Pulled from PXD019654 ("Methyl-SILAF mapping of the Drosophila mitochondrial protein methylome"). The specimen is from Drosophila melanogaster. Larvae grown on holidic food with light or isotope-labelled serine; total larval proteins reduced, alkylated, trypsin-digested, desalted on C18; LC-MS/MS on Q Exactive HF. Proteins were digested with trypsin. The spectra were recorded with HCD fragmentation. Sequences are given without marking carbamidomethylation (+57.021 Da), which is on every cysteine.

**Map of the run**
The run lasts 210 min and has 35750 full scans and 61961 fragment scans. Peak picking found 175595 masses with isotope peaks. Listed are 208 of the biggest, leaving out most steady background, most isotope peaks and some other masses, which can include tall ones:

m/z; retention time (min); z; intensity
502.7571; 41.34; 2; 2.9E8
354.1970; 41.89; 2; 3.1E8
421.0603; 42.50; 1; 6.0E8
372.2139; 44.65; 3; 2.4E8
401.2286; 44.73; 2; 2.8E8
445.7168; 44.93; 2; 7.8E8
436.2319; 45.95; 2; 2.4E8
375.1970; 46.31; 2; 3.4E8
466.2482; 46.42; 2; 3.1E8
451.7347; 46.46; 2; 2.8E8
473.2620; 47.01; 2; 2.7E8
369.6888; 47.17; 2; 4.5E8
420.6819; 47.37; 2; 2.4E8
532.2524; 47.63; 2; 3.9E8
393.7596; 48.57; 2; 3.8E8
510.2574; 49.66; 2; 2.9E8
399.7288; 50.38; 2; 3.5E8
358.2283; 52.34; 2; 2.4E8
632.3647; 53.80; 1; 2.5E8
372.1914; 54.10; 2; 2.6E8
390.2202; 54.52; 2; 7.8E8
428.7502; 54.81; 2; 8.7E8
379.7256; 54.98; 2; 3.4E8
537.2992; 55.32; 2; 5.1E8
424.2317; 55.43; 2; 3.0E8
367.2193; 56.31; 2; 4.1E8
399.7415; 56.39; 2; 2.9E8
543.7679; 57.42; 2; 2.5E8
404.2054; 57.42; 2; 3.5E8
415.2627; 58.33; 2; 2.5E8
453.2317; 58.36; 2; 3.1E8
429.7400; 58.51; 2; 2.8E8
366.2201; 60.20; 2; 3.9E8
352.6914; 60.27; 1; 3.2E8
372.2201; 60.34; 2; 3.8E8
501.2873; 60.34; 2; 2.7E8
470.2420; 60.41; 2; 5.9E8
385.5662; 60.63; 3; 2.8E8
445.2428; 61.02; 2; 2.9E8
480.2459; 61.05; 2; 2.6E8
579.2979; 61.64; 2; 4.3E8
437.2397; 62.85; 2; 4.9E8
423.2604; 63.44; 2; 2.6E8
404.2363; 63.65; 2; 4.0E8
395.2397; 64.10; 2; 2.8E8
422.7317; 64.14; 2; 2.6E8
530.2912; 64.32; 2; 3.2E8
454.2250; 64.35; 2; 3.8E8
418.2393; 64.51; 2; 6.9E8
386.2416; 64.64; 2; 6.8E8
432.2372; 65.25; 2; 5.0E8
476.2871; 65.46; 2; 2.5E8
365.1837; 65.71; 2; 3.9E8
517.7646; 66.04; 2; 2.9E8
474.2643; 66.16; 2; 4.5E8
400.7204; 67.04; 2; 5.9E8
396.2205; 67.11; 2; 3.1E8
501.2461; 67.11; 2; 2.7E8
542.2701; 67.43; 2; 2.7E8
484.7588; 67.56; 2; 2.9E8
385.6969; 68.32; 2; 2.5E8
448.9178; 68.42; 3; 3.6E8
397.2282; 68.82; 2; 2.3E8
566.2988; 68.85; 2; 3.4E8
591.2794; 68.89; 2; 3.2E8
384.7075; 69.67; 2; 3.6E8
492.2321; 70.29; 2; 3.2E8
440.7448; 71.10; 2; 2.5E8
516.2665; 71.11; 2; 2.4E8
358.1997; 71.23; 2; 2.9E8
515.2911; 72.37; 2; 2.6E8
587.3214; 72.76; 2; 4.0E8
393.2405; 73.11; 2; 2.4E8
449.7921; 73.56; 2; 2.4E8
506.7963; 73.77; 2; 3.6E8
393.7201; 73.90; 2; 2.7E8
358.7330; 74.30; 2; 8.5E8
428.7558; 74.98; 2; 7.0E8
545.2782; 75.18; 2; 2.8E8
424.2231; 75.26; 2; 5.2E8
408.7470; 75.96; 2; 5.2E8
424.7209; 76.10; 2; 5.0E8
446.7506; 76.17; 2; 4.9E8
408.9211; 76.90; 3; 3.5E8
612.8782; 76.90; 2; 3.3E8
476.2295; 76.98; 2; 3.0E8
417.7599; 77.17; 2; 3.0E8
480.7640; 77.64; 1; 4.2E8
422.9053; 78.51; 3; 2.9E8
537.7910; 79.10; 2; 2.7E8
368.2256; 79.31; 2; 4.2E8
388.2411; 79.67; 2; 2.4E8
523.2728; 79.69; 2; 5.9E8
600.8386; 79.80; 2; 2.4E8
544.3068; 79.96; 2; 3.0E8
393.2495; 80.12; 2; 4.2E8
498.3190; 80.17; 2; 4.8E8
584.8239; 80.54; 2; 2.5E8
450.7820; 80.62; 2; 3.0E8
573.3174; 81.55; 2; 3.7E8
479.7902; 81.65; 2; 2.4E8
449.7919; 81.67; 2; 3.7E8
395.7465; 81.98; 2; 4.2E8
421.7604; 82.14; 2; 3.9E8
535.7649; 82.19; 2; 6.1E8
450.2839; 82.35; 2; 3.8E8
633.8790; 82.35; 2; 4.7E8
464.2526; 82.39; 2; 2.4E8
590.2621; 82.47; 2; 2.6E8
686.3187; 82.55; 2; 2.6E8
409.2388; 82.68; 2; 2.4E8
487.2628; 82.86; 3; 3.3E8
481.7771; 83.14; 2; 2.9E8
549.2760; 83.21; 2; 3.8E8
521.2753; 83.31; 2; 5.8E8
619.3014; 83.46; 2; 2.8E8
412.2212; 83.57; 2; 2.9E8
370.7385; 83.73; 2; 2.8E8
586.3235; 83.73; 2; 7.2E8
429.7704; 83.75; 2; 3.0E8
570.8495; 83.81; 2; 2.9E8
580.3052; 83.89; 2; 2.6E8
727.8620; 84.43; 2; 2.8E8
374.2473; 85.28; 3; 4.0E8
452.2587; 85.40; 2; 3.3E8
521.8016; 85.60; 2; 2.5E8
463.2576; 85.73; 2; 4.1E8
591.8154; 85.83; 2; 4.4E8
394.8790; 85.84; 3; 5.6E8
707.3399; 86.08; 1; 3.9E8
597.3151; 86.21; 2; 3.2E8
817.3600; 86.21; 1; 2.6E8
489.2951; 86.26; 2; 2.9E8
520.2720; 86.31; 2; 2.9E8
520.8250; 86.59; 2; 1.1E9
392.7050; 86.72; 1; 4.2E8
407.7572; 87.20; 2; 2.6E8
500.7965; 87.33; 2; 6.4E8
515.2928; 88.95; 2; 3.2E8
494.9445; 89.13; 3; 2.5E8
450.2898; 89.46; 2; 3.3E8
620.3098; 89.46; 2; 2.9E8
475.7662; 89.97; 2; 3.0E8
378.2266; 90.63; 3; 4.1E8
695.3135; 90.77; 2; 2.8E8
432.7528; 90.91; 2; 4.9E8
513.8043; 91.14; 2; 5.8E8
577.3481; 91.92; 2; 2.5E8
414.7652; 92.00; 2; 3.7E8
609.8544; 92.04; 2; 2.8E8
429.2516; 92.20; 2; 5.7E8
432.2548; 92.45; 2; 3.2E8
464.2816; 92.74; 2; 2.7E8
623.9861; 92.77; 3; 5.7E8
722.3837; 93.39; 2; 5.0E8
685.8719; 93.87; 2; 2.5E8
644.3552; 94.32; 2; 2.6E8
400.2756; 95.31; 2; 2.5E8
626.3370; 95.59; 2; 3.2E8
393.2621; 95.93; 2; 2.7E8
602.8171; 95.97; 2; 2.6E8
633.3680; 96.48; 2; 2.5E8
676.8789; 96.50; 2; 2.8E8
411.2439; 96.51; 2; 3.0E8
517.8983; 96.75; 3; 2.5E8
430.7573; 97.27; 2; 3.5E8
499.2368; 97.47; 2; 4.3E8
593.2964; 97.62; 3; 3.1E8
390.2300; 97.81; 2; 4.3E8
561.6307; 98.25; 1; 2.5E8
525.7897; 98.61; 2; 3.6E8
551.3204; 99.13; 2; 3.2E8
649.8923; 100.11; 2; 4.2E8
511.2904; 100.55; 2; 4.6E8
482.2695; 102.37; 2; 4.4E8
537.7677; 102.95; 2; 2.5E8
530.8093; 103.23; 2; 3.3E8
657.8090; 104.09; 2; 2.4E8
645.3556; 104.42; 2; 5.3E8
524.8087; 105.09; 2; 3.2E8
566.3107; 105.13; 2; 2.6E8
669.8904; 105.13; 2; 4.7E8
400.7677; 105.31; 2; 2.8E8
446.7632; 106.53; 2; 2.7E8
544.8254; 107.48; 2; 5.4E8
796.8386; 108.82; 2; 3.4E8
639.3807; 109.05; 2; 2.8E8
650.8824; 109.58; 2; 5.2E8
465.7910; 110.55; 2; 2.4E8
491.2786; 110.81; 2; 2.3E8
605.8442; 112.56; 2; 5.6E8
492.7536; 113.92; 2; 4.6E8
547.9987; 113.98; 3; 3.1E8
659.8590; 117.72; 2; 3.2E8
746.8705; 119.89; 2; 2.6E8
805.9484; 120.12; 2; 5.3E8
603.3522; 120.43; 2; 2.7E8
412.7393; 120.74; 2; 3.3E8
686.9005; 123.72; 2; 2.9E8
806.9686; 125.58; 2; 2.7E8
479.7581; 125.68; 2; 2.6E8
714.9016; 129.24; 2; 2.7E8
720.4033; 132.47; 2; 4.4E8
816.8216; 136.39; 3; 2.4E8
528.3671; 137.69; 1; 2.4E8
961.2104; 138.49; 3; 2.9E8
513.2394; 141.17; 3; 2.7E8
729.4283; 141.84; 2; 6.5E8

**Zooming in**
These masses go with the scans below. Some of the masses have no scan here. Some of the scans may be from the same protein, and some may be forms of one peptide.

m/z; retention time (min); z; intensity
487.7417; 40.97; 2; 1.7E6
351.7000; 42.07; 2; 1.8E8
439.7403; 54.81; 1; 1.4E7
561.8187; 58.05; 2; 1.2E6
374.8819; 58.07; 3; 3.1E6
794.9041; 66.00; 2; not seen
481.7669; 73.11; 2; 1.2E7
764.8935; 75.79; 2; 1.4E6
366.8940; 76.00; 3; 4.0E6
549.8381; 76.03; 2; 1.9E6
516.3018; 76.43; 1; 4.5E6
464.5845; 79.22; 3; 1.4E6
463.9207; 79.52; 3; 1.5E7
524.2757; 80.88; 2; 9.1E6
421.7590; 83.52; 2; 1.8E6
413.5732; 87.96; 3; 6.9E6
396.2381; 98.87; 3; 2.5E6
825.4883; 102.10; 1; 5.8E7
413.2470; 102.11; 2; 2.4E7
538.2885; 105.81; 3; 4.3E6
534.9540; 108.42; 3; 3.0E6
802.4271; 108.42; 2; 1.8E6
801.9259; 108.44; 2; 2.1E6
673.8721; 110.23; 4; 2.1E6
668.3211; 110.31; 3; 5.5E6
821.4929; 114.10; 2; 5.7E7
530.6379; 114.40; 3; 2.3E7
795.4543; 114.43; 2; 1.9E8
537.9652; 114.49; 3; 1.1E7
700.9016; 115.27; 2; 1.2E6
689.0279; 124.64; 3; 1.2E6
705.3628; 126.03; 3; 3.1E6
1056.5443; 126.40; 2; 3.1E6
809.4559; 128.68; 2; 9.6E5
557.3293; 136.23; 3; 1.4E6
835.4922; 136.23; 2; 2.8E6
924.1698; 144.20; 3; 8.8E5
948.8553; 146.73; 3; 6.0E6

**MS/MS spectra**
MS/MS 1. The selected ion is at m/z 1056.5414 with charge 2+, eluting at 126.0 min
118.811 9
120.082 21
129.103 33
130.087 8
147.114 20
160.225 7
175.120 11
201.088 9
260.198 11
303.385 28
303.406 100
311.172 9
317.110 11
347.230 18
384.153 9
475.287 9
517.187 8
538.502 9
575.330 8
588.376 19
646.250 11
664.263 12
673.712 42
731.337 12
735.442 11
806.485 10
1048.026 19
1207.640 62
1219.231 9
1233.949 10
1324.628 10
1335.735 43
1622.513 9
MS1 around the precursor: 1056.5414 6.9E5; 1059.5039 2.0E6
Candidates, best first: {"EASNDFIKGETNAFIQSIK": 0.99}
Interpreted peaks: 147.114 (y1), 260.198 (y2), 347.230 (y3), 475.287 (y4), 588.376 (y5), 735.442 (y6), 806.485 (y7), 1207.640 (y11), 1335.735 (y12), 201.088 (b2), 517.187 (b5), 664.263 (b6), 129.103 (y1-H2O), 130.087 (y1-NH3), 384.153 (b4-H2O), 646.250 (b6-H2O), 1048.026 (prec-NH3(2+)), 317.110 (int. SND), 120.082 (imm(F))

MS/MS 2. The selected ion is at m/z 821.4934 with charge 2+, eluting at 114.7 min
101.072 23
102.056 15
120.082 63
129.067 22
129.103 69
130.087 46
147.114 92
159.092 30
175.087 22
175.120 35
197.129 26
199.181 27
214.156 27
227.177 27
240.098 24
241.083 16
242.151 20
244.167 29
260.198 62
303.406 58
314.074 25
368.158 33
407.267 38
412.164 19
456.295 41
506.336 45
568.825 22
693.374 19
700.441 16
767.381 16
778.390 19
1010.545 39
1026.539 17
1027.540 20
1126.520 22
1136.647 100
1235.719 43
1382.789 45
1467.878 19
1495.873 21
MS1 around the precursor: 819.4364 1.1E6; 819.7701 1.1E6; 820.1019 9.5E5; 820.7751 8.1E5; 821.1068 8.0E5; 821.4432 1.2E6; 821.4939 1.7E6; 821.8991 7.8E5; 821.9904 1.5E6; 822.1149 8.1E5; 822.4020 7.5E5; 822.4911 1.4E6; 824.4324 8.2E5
Candidates, best first: {"LLTQARPQLDVFLK": 0.90}
Interpreted peaks: 147.114 (y1), 260.198 (y2), 407.267 (y3), 506.336 (y4), 227.177 (b2), 1136.647 (b10), 568.825 (b10(2+)), 1235.719 (b11), 1382.789 (b12), 1495.873 (b13), 129.103 (y1-H2O), 130.087 (y1-NH3), 199.181 (a2), 1467.878 (a13), 214.156 (int. QL-CO), 242.151 (int. QL), 101.072 (imm(Q)), 120.082 (imm(F))

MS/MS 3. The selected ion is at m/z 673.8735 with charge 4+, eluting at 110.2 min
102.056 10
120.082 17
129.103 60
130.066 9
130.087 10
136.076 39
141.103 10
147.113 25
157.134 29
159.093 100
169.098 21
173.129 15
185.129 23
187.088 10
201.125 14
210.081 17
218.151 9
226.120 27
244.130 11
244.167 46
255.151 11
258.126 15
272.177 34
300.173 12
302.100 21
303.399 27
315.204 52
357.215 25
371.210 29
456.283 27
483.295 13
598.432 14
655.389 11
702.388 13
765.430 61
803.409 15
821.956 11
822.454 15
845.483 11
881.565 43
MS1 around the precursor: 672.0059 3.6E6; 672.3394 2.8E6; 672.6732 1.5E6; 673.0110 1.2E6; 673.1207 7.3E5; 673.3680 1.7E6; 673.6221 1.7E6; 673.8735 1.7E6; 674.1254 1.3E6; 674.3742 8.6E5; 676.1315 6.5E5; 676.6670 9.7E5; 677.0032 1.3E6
Candidates, best first: {"LAWLFSSNKPAAPALDNKPANPAPAK as its M+3 isotope": 0.90}
Interpreted peaks: 147.113 (y1), 218.151 (y2), 315.204 (y3), 483.295 (y5), 765.430 (y8), 702.388 (y14(2+)), 821.956 (y17(2+)), 185.129 (b2), 371.210 (b3), 129.103 (y1-H2O), 130.087 (y1-NH3), 201.125 (y2-NH3), 157.134 (a2), 141.103 (int. PA-CO), 169.098 (int. PA), 258.126 (int. AW), 272.177 (int. WL-CO), 300.173 (int. WL), 120.082 (imm(F)), 159.093 (imm(W)), 822.454 (y17(2+) 13C)

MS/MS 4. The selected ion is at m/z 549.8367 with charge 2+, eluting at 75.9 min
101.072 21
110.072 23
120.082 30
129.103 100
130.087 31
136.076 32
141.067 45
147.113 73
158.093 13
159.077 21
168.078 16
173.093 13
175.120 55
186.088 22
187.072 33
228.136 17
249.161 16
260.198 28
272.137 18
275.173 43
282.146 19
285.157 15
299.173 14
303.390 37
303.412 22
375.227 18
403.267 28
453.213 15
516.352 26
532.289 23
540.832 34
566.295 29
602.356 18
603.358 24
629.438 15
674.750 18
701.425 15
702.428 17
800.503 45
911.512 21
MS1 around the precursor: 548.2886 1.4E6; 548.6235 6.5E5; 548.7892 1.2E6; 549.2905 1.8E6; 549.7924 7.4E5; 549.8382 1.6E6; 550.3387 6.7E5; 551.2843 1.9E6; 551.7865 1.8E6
Candidates, best first: {"QGLGNIIKGAK": 0.99}
Interpreted peaks: 147.113 (y1), 275.173 (y3), 403.267 (y4), 516.352 (y5), 629.438 (y6), 800.503 (y8), 186.088 (b2), 299.173 (b3), 129.103 (y1-H2O), 130.087 (y1-NH3), 168.078 (b2-H2O), 282.146 (b3-NH3), 453.213 (b5-NH3), 566.295 (b6-NH3), 101.072 (a1), 158.093 (a2), 540.832 (prec-H2O(2+)), 228.136 (int. NI), 285.157 (int. LGN)

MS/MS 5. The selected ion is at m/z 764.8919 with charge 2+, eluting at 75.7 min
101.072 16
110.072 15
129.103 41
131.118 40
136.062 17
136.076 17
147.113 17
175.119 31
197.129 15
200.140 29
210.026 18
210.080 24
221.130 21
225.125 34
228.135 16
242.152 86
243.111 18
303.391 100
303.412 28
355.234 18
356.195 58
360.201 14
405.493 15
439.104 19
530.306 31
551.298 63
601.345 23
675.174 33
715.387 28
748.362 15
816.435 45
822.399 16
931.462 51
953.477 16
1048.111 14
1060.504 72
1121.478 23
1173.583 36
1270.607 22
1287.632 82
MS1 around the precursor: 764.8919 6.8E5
Candidates, best first: {"LQNLEDTNAGLNAR": 0.99}
Interpreted peaks: 175.119 (y1), 360.201 (y3), 530.306 (y5), 601.345 (y6), 715.387 (y7), 816.435 (y8), 931.462 (y9), 1060.504 (y10), 1173.583 (y11), 1287.632 (y12), 242.152 (b2), 356.195 (b3), 1270.607 (y12-NH3), 225.125 (b2-NH3), 200.140 (int. NL-CO), 228.135 (int. NL), 243.111 (int. QN), 101.072 (imm(Q))

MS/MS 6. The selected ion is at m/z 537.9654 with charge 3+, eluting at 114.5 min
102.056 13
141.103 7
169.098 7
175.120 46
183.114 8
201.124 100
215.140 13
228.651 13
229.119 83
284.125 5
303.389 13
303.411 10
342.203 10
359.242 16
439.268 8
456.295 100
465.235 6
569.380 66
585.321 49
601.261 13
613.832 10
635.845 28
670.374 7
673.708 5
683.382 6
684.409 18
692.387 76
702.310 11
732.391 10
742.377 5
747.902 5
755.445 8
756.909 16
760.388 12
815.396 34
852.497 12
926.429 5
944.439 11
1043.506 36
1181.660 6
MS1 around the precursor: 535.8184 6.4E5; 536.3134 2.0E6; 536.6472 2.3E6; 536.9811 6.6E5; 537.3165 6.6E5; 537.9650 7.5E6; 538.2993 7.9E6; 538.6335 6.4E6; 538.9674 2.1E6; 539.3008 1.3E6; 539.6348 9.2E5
Candidates, best first: unknown

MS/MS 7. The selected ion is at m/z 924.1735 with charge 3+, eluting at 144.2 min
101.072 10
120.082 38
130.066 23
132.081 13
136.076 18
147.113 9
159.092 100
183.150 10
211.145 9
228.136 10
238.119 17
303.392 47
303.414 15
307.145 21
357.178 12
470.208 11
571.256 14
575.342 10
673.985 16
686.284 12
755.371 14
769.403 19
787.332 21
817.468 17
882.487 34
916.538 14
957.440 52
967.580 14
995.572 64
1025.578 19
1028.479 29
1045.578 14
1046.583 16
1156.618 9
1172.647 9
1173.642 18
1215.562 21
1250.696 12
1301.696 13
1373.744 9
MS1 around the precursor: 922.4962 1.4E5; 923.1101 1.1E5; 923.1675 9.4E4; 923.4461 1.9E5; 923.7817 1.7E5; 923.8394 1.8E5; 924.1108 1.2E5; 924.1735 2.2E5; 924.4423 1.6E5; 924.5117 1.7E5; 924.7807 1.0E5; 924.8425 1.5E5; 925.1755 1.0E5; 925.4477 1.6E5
Candidates, best first: {"RPTVEWILPSAFAQQEVELLDSLK as its M+1 isotope": 0.90}
Interpreted peaks: 147.113 (y1), 575.342 (y5), 817.468 (y7), 916.538 (y8), 1045.578 (y9), 1173.642 (y10), 1301.696 (y11), 769.403 (b6), 882.487 (b7), 995.572 (b8), 1250.696 (b11), 1156.618 (y10-NH3), 967.580 (a8), 183.150 (int. LP-CO), 211.145 (int. LP), 357.178 (int. QEV), 101.072 (imm(Q)), 120.082 (imm(F)), 159.092 (imm(W)), 1046.583 (y9 13C)

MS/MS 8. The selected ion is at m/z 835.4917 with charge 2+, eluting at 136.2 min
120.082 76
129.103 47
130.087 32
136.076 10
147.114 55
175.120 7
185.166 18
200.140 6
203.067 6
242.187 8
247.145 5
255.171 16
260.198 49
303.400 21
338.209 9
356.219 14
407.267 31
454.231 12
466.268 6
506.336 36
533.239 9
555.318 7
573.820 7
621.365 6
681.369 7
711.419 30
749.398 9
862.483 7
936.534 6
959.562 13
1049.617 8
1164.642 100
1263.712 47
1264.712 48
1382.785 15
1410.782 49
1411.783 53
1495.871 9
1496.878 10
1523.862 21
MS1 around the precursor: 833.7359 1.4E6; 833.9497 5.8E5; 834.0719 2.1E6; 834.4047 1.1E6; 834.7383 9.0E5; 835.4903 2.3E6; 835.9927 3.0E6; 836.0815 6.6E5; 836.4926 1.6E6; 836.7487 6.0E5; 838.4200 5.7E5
Relative to scan 2, the neutral mass is about 28.00 Da heavier. The peaks in common include scan 2's y1, y2, y3 and y4. Moved by the same mass: scan 2's b2 to 255.171, b10 to 1164.642, b11 to 1263.712, b12 to 1410.782, b13 to 1523.862.
Candidates, best first: {"(+27.99)-LLTQARPQLDVFLK": 0.90}
Interpreted peaks: 147.114 (y1), 260.198 (y2), 407.267 (y3), 506.336 (y4), 621.365 (y5), 959.562 (y8), 255.171 (b2), 356.219 (b3), 555.318 (b5), 711.419 (b6), 936.534 (b8), 1049.617 (b9), 1164.642 (b10), 1263.712 (b11), 1410.782 (b12), 1523.862 (b13), 129.103 (y1-H2O), 130.087 (y1-NH3), 242.187 (y2-H2O), 338.209 (b3-H2O), 466.268 (b4-H2O), 573.820 (b10-H2O(2+)), 1382.785 (a12), 1495.871 (a13), 247.145 (int. VF), 454.231 (int. PQLD), 120.082 (imm(F)), 1264.712 (b11 13C), 1411.783 (b12 13C), 1496.878 (a13 13C)

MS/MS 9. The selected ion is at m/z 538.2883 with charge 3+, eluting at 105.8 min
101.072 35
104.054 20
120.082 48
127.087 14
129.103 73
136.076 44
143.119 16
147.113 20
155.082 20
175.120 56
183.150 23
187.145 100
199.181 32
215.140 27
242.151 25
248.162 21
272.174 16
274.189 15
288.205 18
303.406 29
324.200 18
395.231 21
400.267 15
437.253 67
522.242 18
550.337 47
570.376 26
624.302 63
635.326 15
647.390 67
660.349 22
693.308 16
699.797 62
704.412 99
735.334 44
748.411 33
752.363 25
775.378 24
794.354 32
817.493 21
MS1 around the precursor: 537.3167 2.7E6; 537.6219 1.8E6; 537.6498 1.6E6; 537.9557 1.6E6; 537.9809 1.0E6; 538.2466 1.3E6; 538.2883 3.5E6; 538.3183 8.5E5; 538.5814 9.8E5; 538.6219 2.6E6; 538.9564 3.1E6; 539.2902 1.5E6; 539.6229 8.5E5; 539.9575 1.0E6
Candidates, best first: {"IIKDFMIQGGDFTK": 0.90}
Interpreted peaks: 147.113 (y1), 248.162 (y2), 395.231 (y3), 624.302 (y6), 752.363 (y7), 748.411 (b6), 129.103 (y1-H2O), 735.334 (y7-NH3), 199.181 (a2), 522.242 (int. KDFM), 101.072 (imm(Q)), 104.054 (imm(M)), 120.082 (imm(F))

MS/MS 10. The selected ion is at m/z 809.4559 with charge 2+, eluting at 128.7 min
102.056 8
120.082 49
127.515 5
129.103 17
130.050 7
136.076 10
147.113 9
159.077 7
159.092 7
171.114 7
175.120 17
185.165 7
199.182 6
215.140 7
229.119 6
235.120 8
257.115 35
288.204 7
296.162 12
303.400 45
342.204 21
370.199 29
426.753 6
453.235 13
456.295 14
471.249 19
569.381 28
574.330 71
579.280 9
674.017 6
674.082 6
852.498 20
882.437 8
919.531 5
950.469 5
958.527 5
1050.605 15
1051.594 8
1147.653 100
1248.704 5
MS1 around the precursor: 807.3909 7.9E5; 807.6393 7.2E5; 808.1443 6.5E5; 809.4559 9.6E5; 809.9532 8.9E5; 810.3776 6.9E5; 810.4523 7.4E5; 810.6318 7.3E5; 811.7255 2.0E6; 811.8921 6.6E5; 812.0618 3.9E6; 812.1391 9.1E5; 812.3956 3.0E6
Candidates, best first: {"(+27.99)-VELTPPTPADIPAIR": 0.85}
Interpreted peaks: 175.120 (y1), 288.204 (y2), 456.295 (y4), 569.381 (y5), 852.498 (y8), 426.753 (y8(2+)), 1050.605 (y10), 1147.653 (y11), 574.330 (y11(2+)), 1248.704 (y12), 257.115 (b2), 370.199 (b3), 471.249 (b4), 453.235 (b4-H2O), 229.119 (a2), 342.204 (a3), 215.140 (int. LT), 296.162 (int. TPP), 579.280 (int. PPTPAD), 102.056 (imm(E))

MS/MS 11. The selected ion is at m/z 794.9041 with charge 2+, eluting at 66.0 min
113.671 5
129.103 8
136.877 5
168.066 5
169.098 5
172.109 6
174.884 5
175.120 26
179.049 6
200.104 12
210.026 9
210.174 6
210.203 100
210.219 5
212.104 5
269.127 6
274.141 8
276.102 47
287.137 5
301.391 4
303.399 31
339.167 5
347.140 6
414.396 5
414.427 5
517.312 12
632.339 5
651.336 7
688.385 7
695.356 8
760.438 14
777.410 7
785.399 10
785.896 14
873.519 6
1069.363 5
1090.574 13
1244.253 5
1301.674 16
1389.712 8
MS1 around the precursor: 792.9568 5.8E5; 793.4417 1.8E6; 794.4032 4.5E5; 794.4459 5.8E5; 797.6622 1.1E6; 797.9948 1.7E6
Candidates, best first: {"QASPNGCIKDSLAAR as its M+1 isotope": 0.99}
Interpreted peaks: 175.120 (y1), 517.312 (y5), 632.339 (y6), 760.438 (y7), 873.519 (y8), 1090.574 (y10), 1301.674 (y12), 651.336 (y12(2+)), 200.104 (b2), 287.137 (b3), 269.127 (b3-H2O), 172.109 (a2), 785.399 (prec-H2O(2+)), 785.896 (prec-NH3(2+))

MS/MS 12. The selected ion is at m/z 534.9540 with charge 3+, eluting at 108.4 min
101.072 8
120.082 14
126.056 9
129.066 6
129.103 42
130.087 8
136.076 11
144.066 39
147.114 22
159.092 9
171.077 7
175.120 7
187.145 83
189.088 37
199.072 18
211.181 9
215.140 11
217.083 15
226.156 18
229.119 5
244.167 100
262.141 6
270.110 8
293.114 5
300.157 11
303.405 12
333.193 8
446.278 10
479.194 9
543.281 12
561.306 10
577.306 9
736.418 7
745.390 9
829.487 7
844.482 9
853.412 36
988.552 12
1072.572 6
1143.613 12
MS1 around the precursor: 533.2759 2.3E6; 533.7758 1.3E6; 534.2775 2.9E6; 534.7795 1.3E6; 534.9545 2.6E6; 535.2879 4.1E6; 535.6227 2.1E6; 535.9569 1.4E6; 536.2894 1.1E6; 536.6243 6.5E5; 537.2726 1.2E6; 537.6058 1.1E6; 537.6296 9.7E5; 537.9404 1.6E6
Candidates, best first: {"DTADLVGFKLPSDPK": 0.90}
Interpreted peaks: 147.114 (y1), 244.167 (y2), 543.281 (y5), 988.552 (y9), 217.083 (b2), 129.103 (y1-H2O), 130.087 (y1-NH3), 226.156 (y2-H2O), 199.072 (b2-H2O), 270.110 (b3-H2O), 189.088 (a2), 300.157 (int. ADL), 333.193 (int. GFK), 446.278 (int. GFKL), 120.082 (imm(F))

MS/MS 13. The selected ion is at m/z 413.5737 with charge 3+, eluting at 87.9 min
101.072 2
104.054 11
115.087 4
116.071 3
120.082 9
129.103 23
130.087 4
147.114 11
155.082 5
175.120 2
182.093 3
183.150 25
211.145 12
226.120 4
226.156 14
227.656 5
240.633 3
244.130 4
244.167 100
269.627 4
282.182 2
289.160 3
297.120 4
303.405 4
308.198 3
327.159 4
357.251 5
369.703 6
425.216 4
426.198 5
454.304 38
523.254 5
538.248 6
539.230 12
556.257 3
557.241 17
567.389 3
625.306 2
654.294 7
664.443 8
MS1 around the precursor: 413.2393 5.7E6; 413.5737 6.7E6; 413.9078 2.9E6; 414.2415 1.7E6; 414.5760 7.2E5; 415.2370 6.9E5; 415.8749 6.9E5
Candidates, best first: {"QADKMPIPLPK as its M+1 isotope": 0.99}
Interpreted peaks: 147.114 (y1), 244.167 (y2), 357.251 (y3), 454.304 (y4), 227.656 (y4(2+)), 567.389 (y5), 664.443 (y6), 129.103 (y1-H2O), 130.087 (y1-NH3), 226.156 (y2-H2O), 182.093 (b2-H2O), 297.120 (b3-H2O), 425.216 (b4-H2O), 426.198 (b4-NH3), 556.257 (b5-H2O), 557.241 (b5-NH3), 654.294 (b6-NH3), 327.159 (b6-H2O(2+)), 101.072 (a1), 183.150 (int. PI-CO), 211.145 (int. PI), 244.130 (int. DK), 308.198 (int. PIP), 104.054 (imm(M))

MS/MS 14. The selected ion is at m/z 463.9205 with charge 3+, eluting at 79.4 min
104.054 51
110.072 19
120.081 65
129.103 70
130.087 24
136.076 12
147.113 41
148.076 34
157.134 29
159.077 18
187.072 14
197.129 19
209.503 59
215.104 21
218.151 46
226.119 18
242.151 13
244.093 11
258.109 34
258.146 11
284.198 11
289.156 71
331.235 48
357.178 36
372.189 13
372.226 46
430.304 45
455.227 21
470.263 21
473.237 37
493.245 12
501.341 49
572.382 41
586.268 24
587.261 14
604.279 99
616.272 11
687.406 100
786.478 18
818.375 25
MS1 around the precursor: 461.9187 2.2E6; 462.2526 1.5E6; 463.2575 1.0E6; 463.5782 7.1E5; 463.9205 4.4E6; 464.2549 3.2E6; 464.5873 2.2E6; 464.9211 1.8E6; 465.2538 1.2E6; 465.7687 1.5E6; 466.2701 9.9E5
Candidates, best first: {"KQDTMVDAAVLAK": 0.99}
Interpreted peaks: 147.113 (y1), 218.151 (y2), 331.235 (y3), 430.304 (y4), 501.341 (y5), 572.382 (y6), 687.406 (y7), 786.478 (y8), 372.189 (b3), 473.237 (b4), 604.279 (b5), 818.375 (b7), 129.103 (y1-H2O), 130.087 (y1-NH3), 455.227 (b4-H2O), 586.268 (b5-H2O), 159.077 (int. DA-CO), 187.072 (int. DA), 215.104 (int. VD), 242.151 (int. AAV), 244.093 (int. QD), 258.109 (int. DAA), 284.198 (int. AVL), 357.178 (int. VDAA), 104.054 (imm(M))

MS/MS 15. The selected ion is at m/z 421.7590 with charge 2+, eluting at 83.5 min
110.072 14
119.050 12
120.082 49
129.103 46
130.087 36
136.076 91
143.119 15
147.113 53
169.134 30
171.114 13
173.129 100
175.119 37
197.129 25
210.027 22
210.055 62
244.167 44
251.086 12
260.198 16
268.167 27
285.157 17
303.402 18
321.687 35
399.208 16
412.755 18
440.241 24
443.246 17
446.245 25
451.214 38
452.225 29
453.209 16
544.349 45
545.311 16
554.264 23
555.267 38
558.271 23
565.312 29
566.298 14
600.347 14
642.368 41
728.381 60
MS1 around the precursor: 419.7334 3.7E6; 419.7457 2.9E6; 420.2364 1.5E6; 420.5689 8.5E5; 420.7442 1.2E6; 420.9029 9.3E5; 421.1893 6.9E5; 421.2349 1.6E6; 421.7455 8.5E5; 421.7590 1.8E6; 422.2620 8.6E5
Against scan 4, the neutral mass is about 256.16 Da lighter. The peaks in common include that scan's y1. Shifted by that mass: scan 4's y5 to 260.198 (y2 here), y8 to 544.349 (y5 here).
Candidates, best first: {"QGLGNIIK": 0.98}
Interpreted peaks: 147.113 (y1), 260.198 (y2), 244.167 (y4(2+)), 544.349 (y5), 129.103 (y1-H2O), 130.087 (y1-NH3), 452.225 (b5-H2O), 453.209 (b5-NH3), 565.312 (b6-H2O), 566.298 (b6-NH3), 412.755 (prec-H2O(2+)), 285.157 (int. LGN)

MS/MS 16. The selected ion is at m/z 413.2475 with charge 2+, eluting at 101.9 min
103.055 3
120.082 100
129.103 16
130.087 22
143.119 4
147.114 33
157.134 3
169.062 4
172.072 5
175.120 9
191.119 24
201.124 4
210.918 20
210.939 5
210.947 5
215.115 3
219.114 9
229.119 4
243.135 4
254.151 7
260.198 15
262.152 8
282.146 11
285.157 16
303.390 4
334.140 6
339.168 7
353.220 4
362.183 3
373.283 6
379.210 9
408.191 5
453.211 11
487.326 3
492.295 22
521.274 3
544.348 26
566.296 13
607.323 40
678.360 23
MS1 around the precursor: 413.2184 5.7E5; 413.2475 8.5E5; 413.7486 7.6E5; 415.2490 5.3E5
Compared with scan 15, the neutral mass is about 17.02 Da lighter. Recurring here: scan 15's y1, y2 and y5.
Candidates, best first: {"(-17.03)-QGLGNIIK": 0.99}
Interpreted peaks: 147.114 (y1), 260.198 (y2), 373.283 (y3), 487.326 (y4), 544.348 (y5), 169.062 (b2), 282.146 (b3), 339.168 (b4), 453.211 (b5), 566.296 (b6), 129.103 (y1-H2O), 130.087 (y1-NH3), 254.151 (a3), 285.157 (int. LGN)

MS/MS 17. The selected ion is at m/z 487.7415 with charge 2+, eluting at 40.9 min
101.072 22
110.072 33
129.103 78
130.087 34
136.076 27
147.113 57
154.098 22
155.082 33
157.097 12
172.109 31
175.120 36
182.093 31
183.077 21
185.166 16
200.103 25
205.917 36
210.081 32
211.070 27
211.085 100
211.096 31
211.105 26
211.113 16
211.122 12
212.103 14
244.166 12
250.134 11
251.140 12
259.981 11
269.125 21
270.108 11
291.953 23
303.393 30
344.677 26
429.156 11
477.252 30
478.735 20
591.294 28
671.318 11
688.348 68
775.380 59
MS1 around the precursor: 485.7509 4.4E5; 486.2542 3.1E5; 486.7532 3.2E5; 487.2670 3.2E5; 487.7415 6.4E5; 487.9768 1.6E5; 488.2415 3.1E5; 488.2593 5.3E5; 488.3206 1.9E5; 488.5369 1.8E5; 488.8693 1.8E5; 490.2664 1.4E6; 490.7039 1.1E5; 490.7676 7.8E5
Candidates, best first: {"QASPNGCIK": 0.99}
Interpreted peaks: 147.113 (y1), 477.252 (y4), 591.294 (y5), 688.348 (y6), 344.677 (y6(2+)), 775.380 (y7), 200.103 (b2), 129.103 (y1-H2O), 130.087 (y1-NH3), 671.318 (y6-NH3), 182.093 (b2-H2O), 183.077 (b2-NH3), 269.125 (b3-H2O), 270.108 (b3-NH3), 101.072 (a1), 172.109 (a2), 478.735 (prec-H2O(2+)), 212.103 (int. PN), 429.156 (int. PNGC)

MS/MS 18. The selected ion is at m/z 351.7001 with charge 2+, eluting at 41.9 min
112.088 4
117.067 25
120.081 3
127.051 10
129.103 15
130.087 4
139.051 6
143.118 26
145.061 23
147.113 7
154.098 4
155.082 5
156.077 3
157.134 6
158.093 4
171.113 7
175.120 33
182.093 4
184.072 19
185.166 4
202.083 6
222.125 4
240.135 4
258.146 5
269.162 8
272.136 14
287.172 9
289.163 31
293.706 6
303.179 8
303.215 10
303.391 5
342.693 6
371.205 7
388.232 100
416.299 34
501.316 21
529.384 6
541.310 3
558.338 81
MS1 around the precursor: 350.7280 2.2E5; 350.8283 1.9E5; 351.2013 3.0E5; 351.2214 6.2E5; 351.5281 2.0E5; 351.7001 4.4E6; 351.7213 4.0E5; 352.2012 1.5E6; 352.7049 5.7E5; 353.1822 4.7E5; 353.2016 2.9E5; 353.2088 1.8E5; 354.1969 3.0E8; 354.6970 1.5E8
Candidates, best first: {"GSGLVNR": 0.80}
Interpreted peaks: 175.120 (y1), 289.163 (y2), 388.232 (y3), 501.316 (y4), 558.338 (y5), 145.061 (b2), 202.083 (b3), 158.093 (y1-NH3), 272.136 (y2-NH3), 371.205 (y3-NH3), 541.310 (y5-NH3), 127.051 (b2-H2O), 184.072 (b3-H2O), 117.067 (a2), 342.693 (prec-H2O(2+)), 143.118 (int. GL-CO), 171.113 (int. GL), 240.135 (int. SGL-H2O), 258.146 (int. SGL), 112.088 (imm(R-NH3))

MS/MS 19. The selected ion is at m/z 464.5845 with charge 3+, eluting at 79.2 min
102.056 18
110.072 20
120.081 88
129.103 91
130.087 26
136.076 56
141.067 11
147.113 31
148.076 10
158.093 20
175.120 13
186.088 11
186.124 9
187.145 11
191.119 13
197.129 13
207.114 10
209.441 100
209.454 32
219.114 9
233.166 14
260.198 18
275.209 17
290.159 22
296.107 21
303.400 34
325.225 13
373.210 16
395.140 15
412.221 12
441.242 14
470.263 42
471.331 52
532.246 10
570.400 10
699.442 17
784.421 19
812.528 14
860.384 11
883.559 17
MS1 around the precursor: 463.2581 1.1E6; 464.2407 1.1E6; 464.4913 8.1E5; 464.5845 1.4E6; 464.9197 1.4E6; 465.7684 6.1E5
Candidates, best first: {"NACYALEVPVKK": 0.99}
Interpreted peaks: 147.113 (y1), 275.209 (y2), 471.331 (y4), 570.400 (y5), 699.442 (y6), 812.528 (y7), 883.559 (y8), 186.088 (b2), 129.103 (y1-H2O), 130.087 (y1-NH3), 158.093 (a2), 325.225 (int. PVK), 395.140 (int. ACY), 102.056 (imm(E)), 136.076 (imm(Y))
Looks chimeric with: YKEYEFIPGKEPPEK [z=4] - 373.210 (y3), 470.263 (y4), 784.421 (y7), 860.384 (b6)

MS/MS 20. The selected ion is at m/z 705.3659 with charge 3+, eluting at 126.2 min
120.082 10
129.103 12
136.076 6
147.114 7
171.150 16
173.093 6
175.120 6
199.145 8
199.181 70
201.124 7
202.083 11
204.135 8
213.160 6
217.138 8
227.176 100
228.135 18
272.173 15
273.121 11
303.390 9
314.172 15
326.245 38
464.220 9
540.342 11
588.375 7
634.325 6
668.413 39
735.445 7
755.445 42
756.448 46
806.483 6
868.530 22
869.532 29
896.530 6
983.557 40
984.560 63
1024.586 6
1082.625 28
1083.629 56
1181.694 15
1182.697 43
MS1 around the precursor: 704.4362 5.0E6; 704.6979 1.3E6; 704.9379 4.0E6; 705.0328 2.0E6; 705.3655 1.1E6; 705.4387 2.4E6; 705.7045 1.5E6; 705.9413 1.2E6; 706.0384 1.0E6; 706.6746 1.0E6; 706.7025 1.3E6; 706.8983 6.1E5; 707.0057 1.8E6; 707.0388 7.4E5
Candidates, best first: {"EASNDFIKGETNAFIQSIK as its M+2 isotope": 0.60}
Interpreted peaks: 147.114 (y1), 588.375 (y5), 735.445 (y6), 806.483 (y7), 129.103 (y1-H2O), 173.093 (a2), 120.082 (imm(F))

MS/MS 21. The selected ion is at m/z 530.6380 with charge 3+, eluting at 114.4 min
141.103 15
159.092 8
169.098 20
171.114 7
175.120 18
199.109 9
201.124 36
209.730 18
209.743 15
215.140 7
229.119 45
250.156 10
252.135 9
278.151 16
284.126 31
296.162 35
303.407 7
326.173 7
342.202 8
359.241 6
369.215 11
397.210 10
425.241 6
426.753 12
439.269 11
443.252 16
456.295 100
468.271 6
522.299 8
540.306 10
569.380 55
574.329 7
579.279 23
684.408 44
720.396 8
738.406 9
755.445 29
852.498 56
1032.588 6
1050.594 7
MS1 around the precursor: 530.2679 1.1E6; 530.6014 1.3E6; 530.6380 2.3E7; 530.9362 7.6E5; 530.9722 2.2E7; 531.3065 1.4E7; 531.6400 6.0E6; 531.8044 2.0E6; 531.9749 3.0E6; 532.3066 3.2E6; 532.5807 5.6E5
Against scan 10, this peptide measures about 28.01 Da lighter. The peaks in common include that scan's y1, y4, y5, y8, y8(2+), y10 and y11(2+). Moved by the same mass: that scan's b3 to 342.202, b4 to 443.252.
Candidates, best first: {"VELTPPTPADIPAIR": 0.99}
Interpreted peaks: 175.120 (y1), 359.241 (y3), 456.295 (y4), 569.380 (y5), 684.408 (y6), 755.445 (y7), 852.498 (y8), 426.753 (y8(2+)), 1050.594 (y10), 574.329 (y11(2+)), 229.119 (b2), 342.202 (b3), 443.252 (b4), 540.306 (b5), 738.406 (b7), 439.269 (y4-NH3), 468.271 (y9-H2O(2+)), 1032.588 (y10-H2O), 425.241 (b4-H2O), 522.299 (b5-H2O), 720.396 (b7-H2O), 201.124 (a2), 141.103 (int. PA-CO), 169.098 (int. PA), 171.114 (int. TP-CO), 199.109 (int. TP), 215.140 (int. LT), 278.151 (int. TPP-H2O), 284.126 (int. PAD), 296.162 (int. TPP), 326.173 (int. DIP), 397.210 (int. TPPT), 579.279 (int. PPTPAD)

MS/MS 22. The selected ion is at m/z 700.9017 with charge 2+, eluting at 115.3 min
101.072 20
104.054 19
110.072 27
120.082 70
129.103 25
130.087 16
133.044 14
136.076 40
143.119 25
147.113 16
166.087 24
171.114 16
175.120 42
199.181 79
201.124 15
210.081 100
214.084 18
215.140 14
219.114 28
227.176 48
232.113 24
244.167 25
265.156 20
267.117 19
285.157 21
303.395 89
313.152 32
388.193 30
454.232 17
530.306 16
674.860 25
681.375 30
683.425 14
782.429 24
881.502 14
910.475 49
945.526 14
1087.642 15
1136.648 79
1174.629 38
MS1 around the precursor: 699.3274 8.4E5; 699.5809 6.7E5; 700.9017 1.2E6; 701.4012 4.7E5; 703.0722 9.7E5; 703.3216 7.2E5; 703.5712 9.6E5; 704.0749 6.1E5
Against scan 2, this peptide measures about 241.18 Da lighter. Shared peaks include that scan's b2 and b10. Shifted by that mass: that scan's y3 to 166.087 (y1 here), y4 to 265.156 (y2 here).
Candidates, best first: {"LLTQARPQLDVF": 0.80}
Interpreted peaks: 166.087 (y1), 265.156 (y2), 945.526 (y8), 1174.629 (y10), 227.176 (b2), 683.425 (b6), 1136.648 (b10), 199.181 (a2), 454.232 (int. PQLD), 101.072 (imm(Q)), 120.082 (imm(F))

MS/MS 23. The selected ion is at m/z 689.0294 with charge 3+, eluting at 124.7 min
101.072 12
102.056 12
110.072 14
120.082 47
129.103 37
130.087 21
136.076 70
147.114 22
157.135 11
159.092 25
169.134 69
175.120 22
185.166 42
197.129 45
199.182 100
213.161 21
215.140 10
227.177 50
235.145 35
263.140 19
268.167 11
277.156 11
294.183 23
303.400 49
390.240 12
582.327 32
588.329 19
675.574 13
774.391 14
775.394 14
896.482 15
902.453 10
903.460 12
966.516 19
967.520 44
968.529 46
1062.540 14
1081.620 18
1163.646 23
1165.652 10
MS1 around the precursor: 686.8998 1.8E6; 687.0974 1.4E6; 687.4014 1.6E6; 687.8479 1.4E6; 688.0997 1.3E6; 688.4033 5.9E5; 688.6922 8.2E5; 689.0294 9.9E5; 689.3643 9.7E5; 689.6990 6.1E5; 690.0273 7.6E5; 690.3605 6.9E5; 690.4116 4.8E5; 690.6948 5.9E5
Candidates, best first: {"LLYVVDNGQADHFNALFK as its M+1 isotope": 0.85}
Interpreted peaks: 147.114 (y1), 294.183 (y2), 1062.540 (y9), 227.177 (b2), 390.240 (b3), 129.103 (y1-H2O), 130.087 (y1-NH3), 277.156 (y2-NH3), 199.182 (a2), 101.072 (imm(Q)), 110.072 (imm(H)), 120.082 (imm(F)), 136.076 (imm(Y))

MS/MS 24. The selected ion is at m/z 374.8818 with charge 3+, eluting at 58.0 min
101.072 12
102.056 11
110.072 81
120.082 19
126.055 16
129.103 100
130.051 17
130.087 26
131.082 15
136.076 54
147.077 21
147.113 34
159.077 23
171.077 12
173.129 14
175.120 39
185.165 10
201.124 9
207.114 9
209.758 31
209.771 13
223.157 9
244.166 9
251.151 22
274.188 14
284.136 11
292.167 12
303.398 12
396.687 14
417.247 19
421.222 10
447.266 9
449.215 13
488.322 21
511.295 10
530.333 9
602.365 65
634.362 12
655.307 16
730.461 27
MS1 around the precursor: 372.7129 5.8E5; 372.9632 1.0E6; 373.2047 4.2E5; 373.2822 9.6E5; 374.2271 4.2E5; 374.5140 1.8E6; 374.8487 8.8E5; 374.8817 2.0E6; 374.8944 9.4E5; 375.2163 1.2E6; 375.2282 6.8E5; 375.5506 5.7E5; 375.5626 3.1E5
Candidates, best first: {"TGAYKNLTVR": 0.99}
Interpreted peaks: 175.120 (y1), 274.188 (y2), 488.322 (y4), 602.365 (y5), 730.461 (y6), 447.266 (y7(2+)), 511.295 (y9(2+)), 159.077 (b2), 131.082 (a2), 136.076 (imm(Y))

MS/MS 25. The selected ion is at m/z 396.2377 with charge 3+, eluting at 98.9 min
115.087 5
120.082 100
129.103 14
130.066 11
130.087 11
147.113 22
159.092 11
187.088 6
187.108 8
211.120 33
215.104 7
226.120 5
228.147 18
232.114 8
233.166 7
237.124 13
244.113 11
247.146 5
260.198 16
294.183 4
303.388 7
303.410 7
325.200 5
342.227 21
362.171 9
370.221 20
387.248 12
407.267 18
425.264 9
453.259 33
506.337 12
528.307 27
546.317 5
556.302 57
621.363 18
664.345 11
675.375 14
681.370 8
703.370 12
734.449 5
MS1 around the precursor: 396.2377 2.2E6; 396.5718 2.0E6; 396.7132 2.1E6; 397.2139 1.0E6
Against scan 2, the neutral mass is about 455.28 Da lighter. The peaks in common include that scan's y1, y2, y3 and y4. Shifted by that mass: that scan's b10 to 681.370 (b6 here).
Candidates, best first: {"ARPQLDVFLK": 0.99}
Interpreted peaks: 147.113 (y1), 260.198 (y2), 407.267 (y3), 506.337 (y4), 621.363 (y5), 734.449 (y6), 228.147 (b2), 325.200 (b3), 453.259 (b4), 681.370 (b6), 129.103 (y1-H2O), 130.087 (y1-NH3), 211.120 (b2-NH3), 664.345 (b6-NH3), 425.264 (a4), 187.108 (int. DV-CO), 215.104 (int. DV), 226.120 (int. PQ), 247.146 (int. VF), 362.171 (int. DVF), 120.082 (imm(F))

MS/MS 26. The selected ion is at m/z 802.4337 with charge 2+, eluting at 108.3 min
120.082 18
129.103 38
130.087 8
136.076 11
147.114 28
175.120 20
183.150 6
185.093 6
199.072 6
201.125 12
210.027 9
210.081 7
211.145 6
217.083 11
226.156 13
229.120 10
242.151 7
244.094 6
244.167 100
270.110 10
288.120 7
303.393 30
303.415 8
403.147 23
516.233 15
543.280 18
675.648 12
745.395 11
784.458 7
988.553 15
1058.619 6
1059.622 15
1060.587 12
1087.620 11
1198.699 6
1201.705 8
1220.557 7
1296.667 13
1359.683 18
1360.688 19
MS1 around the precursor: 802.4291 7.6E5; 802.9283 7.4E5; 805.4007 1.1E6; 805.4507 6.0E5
Candidates, best first: {"DTADLVGFKLPSDPK as its M+1 isotope": 0.90}
Interpreted peaks: 147.114 (y1), 244.167 (y2), 543.280 (y5), 784.458 (y7), 988.553 (y9), 1087.620 (y10), 217.083 (b2), 288.120 (b3), 403.147 (b4), 516.233 (b5), 1359.683 (b13), 129.103 (y1-H2O), 130.087 (y1-NH3), 226.156 (y2-H2O), 199.072 (b2-H2O), 270.110 (b3-H2O), 183.150 (int. LP-CO), 185.093 (int. PS), 201.125 (int. DL-CO), 211.145 (int. LP), 229.120 (int. DL), 120.082 (imm(F)), 1360.688 (b13 13C)

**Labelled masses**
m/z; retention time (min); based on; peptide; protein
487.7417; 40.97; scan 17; QASPNGCIK; Protein FMC1 homolog (Q0IGZ9)
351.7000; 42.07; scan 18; GSGLVNR (uncertain); ATPsynG, if the peptide is right
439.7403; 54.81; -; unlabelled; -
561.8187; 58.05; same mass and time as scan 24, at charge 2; TGAYKNLTVR; ATPsynG
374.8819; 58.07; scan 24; TGAYKNLTVR; ATPsynG
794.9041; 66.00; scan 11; QASPNGCIKDSLAAR as its M+1 isotope; Protein FMC1 homolog (Q0IGZ9)
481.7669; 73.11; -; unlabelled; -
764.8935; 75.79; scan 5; LQNLEDTNAGLNAR; LamC
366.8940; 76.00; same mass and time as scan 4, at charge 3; QGLGNIIKGAK; ATPsynG
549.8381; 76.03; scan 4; QGLGNIIKGAK; ATPsynG
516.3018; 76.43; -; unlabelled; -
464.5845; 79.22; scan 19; NACYALEVPVKK; ArgRS-m
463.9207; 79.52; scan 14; KQDTMVDAAVLAK; Argk1 (or a close relative)
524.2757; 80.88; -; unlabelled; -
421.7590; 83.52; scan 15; QGLGNIIK; ATPsynG
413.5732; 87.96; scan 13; QADKMPIPLPK as its M+1 isotope; Argk1
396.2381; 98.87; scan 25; ARPQLDVFLK; ATPsynG
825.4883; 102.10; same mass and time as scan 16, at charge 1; (-17.03)-QGLGNIIK; ATPsynG
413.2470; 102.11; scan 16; (-17.03)-QGLGNIIK; ATPsynG
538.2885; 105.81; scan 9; IIKDFMIQGGDFTK; Peptidyl-prolyl cis-trans isomerase (Q9W227)
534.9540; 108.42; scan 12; DTADLVGFKLPSDPK; Protein FMC1 homolog (Q0IGZ9)
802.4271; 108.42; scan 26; DTADLVGFKLPSDPK as its M+1 isotope; Protein FMC1 homolog (Q0IGZ9)
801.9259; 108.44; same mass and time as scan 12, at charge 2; DTADLVGFKLPSDPK; Protein FMC1 homolog (Q0IGZ9)
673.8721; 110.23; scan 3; LAWLFSSNKPAAPALDNKPANPAPAK as its M+3 isotope; Argk1
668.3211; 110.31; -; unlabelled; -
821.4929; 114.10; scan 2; LLTQARPQLDVFLK; ATPsynG
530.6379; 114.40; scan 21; VELTPPTPADIPAIR; ATPsynG
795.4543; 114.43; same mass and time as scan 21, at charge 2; VELTPPTPADIPAIR; ATPsynG
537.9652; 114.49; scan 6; unlabelled; -
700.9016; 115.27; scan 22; LLTQARPQLDVF (uncertain); ATPsynG, if the peptide is right
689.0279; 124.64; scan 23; LLYVVDNGQADHFNALFK as its M+1 isotope; ArgRS-m
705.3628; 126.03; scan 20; EASNDFIKGETNAFIQSIK as its M+2 isotope (uncertain); Argk1, if the peptide is right
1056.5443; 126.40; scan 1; EASNDFIKGETNAFIQSIK; Argk1
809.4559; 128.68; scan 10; (+27.99)-VELTPPTPADIPAIR; ATPsynG
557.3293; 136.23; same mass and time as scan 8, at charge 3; (+27.99)-LLTQARPQLDVFLK; ATPsynG
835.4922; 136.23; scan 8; (+27.99)-LLTQARPQLDVFLK; ATPsynG
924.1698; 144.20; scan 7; RPTVEWILPSAFAQQEVELLDSLK as its M+1 isotope; ArgRS-m
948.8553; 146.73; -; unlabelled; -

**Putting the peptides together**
- Scans 1, 3, 13 and 14: 4 peptides of Isoform A of Arginine kinase 1 (Argk1, P48610-2). These scans cover residues 18-43, 127-137, 176-194 and 203-215 of its 562 residues. 1 of the peptides could also come from a close relative. Scan 20 may belong here too.
- Scans 2, 4, 8, 10, 15, 16, 21, 24 and 25: 6 peptides of ATP synthase subunit g (ATPsynG, Q9VKM3). These scans cover residues 15-28 and 32-67 of its 99 residues. Scans 18 and 22 may belong here too.
- Scans 7, 19 and 23: 3 peptides of Probable arginine--tRNA ligase, mitochondrial (ArgRS-m, Q8SXK2). These scans cover residues 40-51, 59-82 and 350-367 of its 594 residues.
- Scans 11, 12, 17 and 26: 3 peptides of Protein FMC1 homolog (CG34117-RA, Q0IGZ9). These scans cover residues 22-36 and 93-107 of its 107 residues.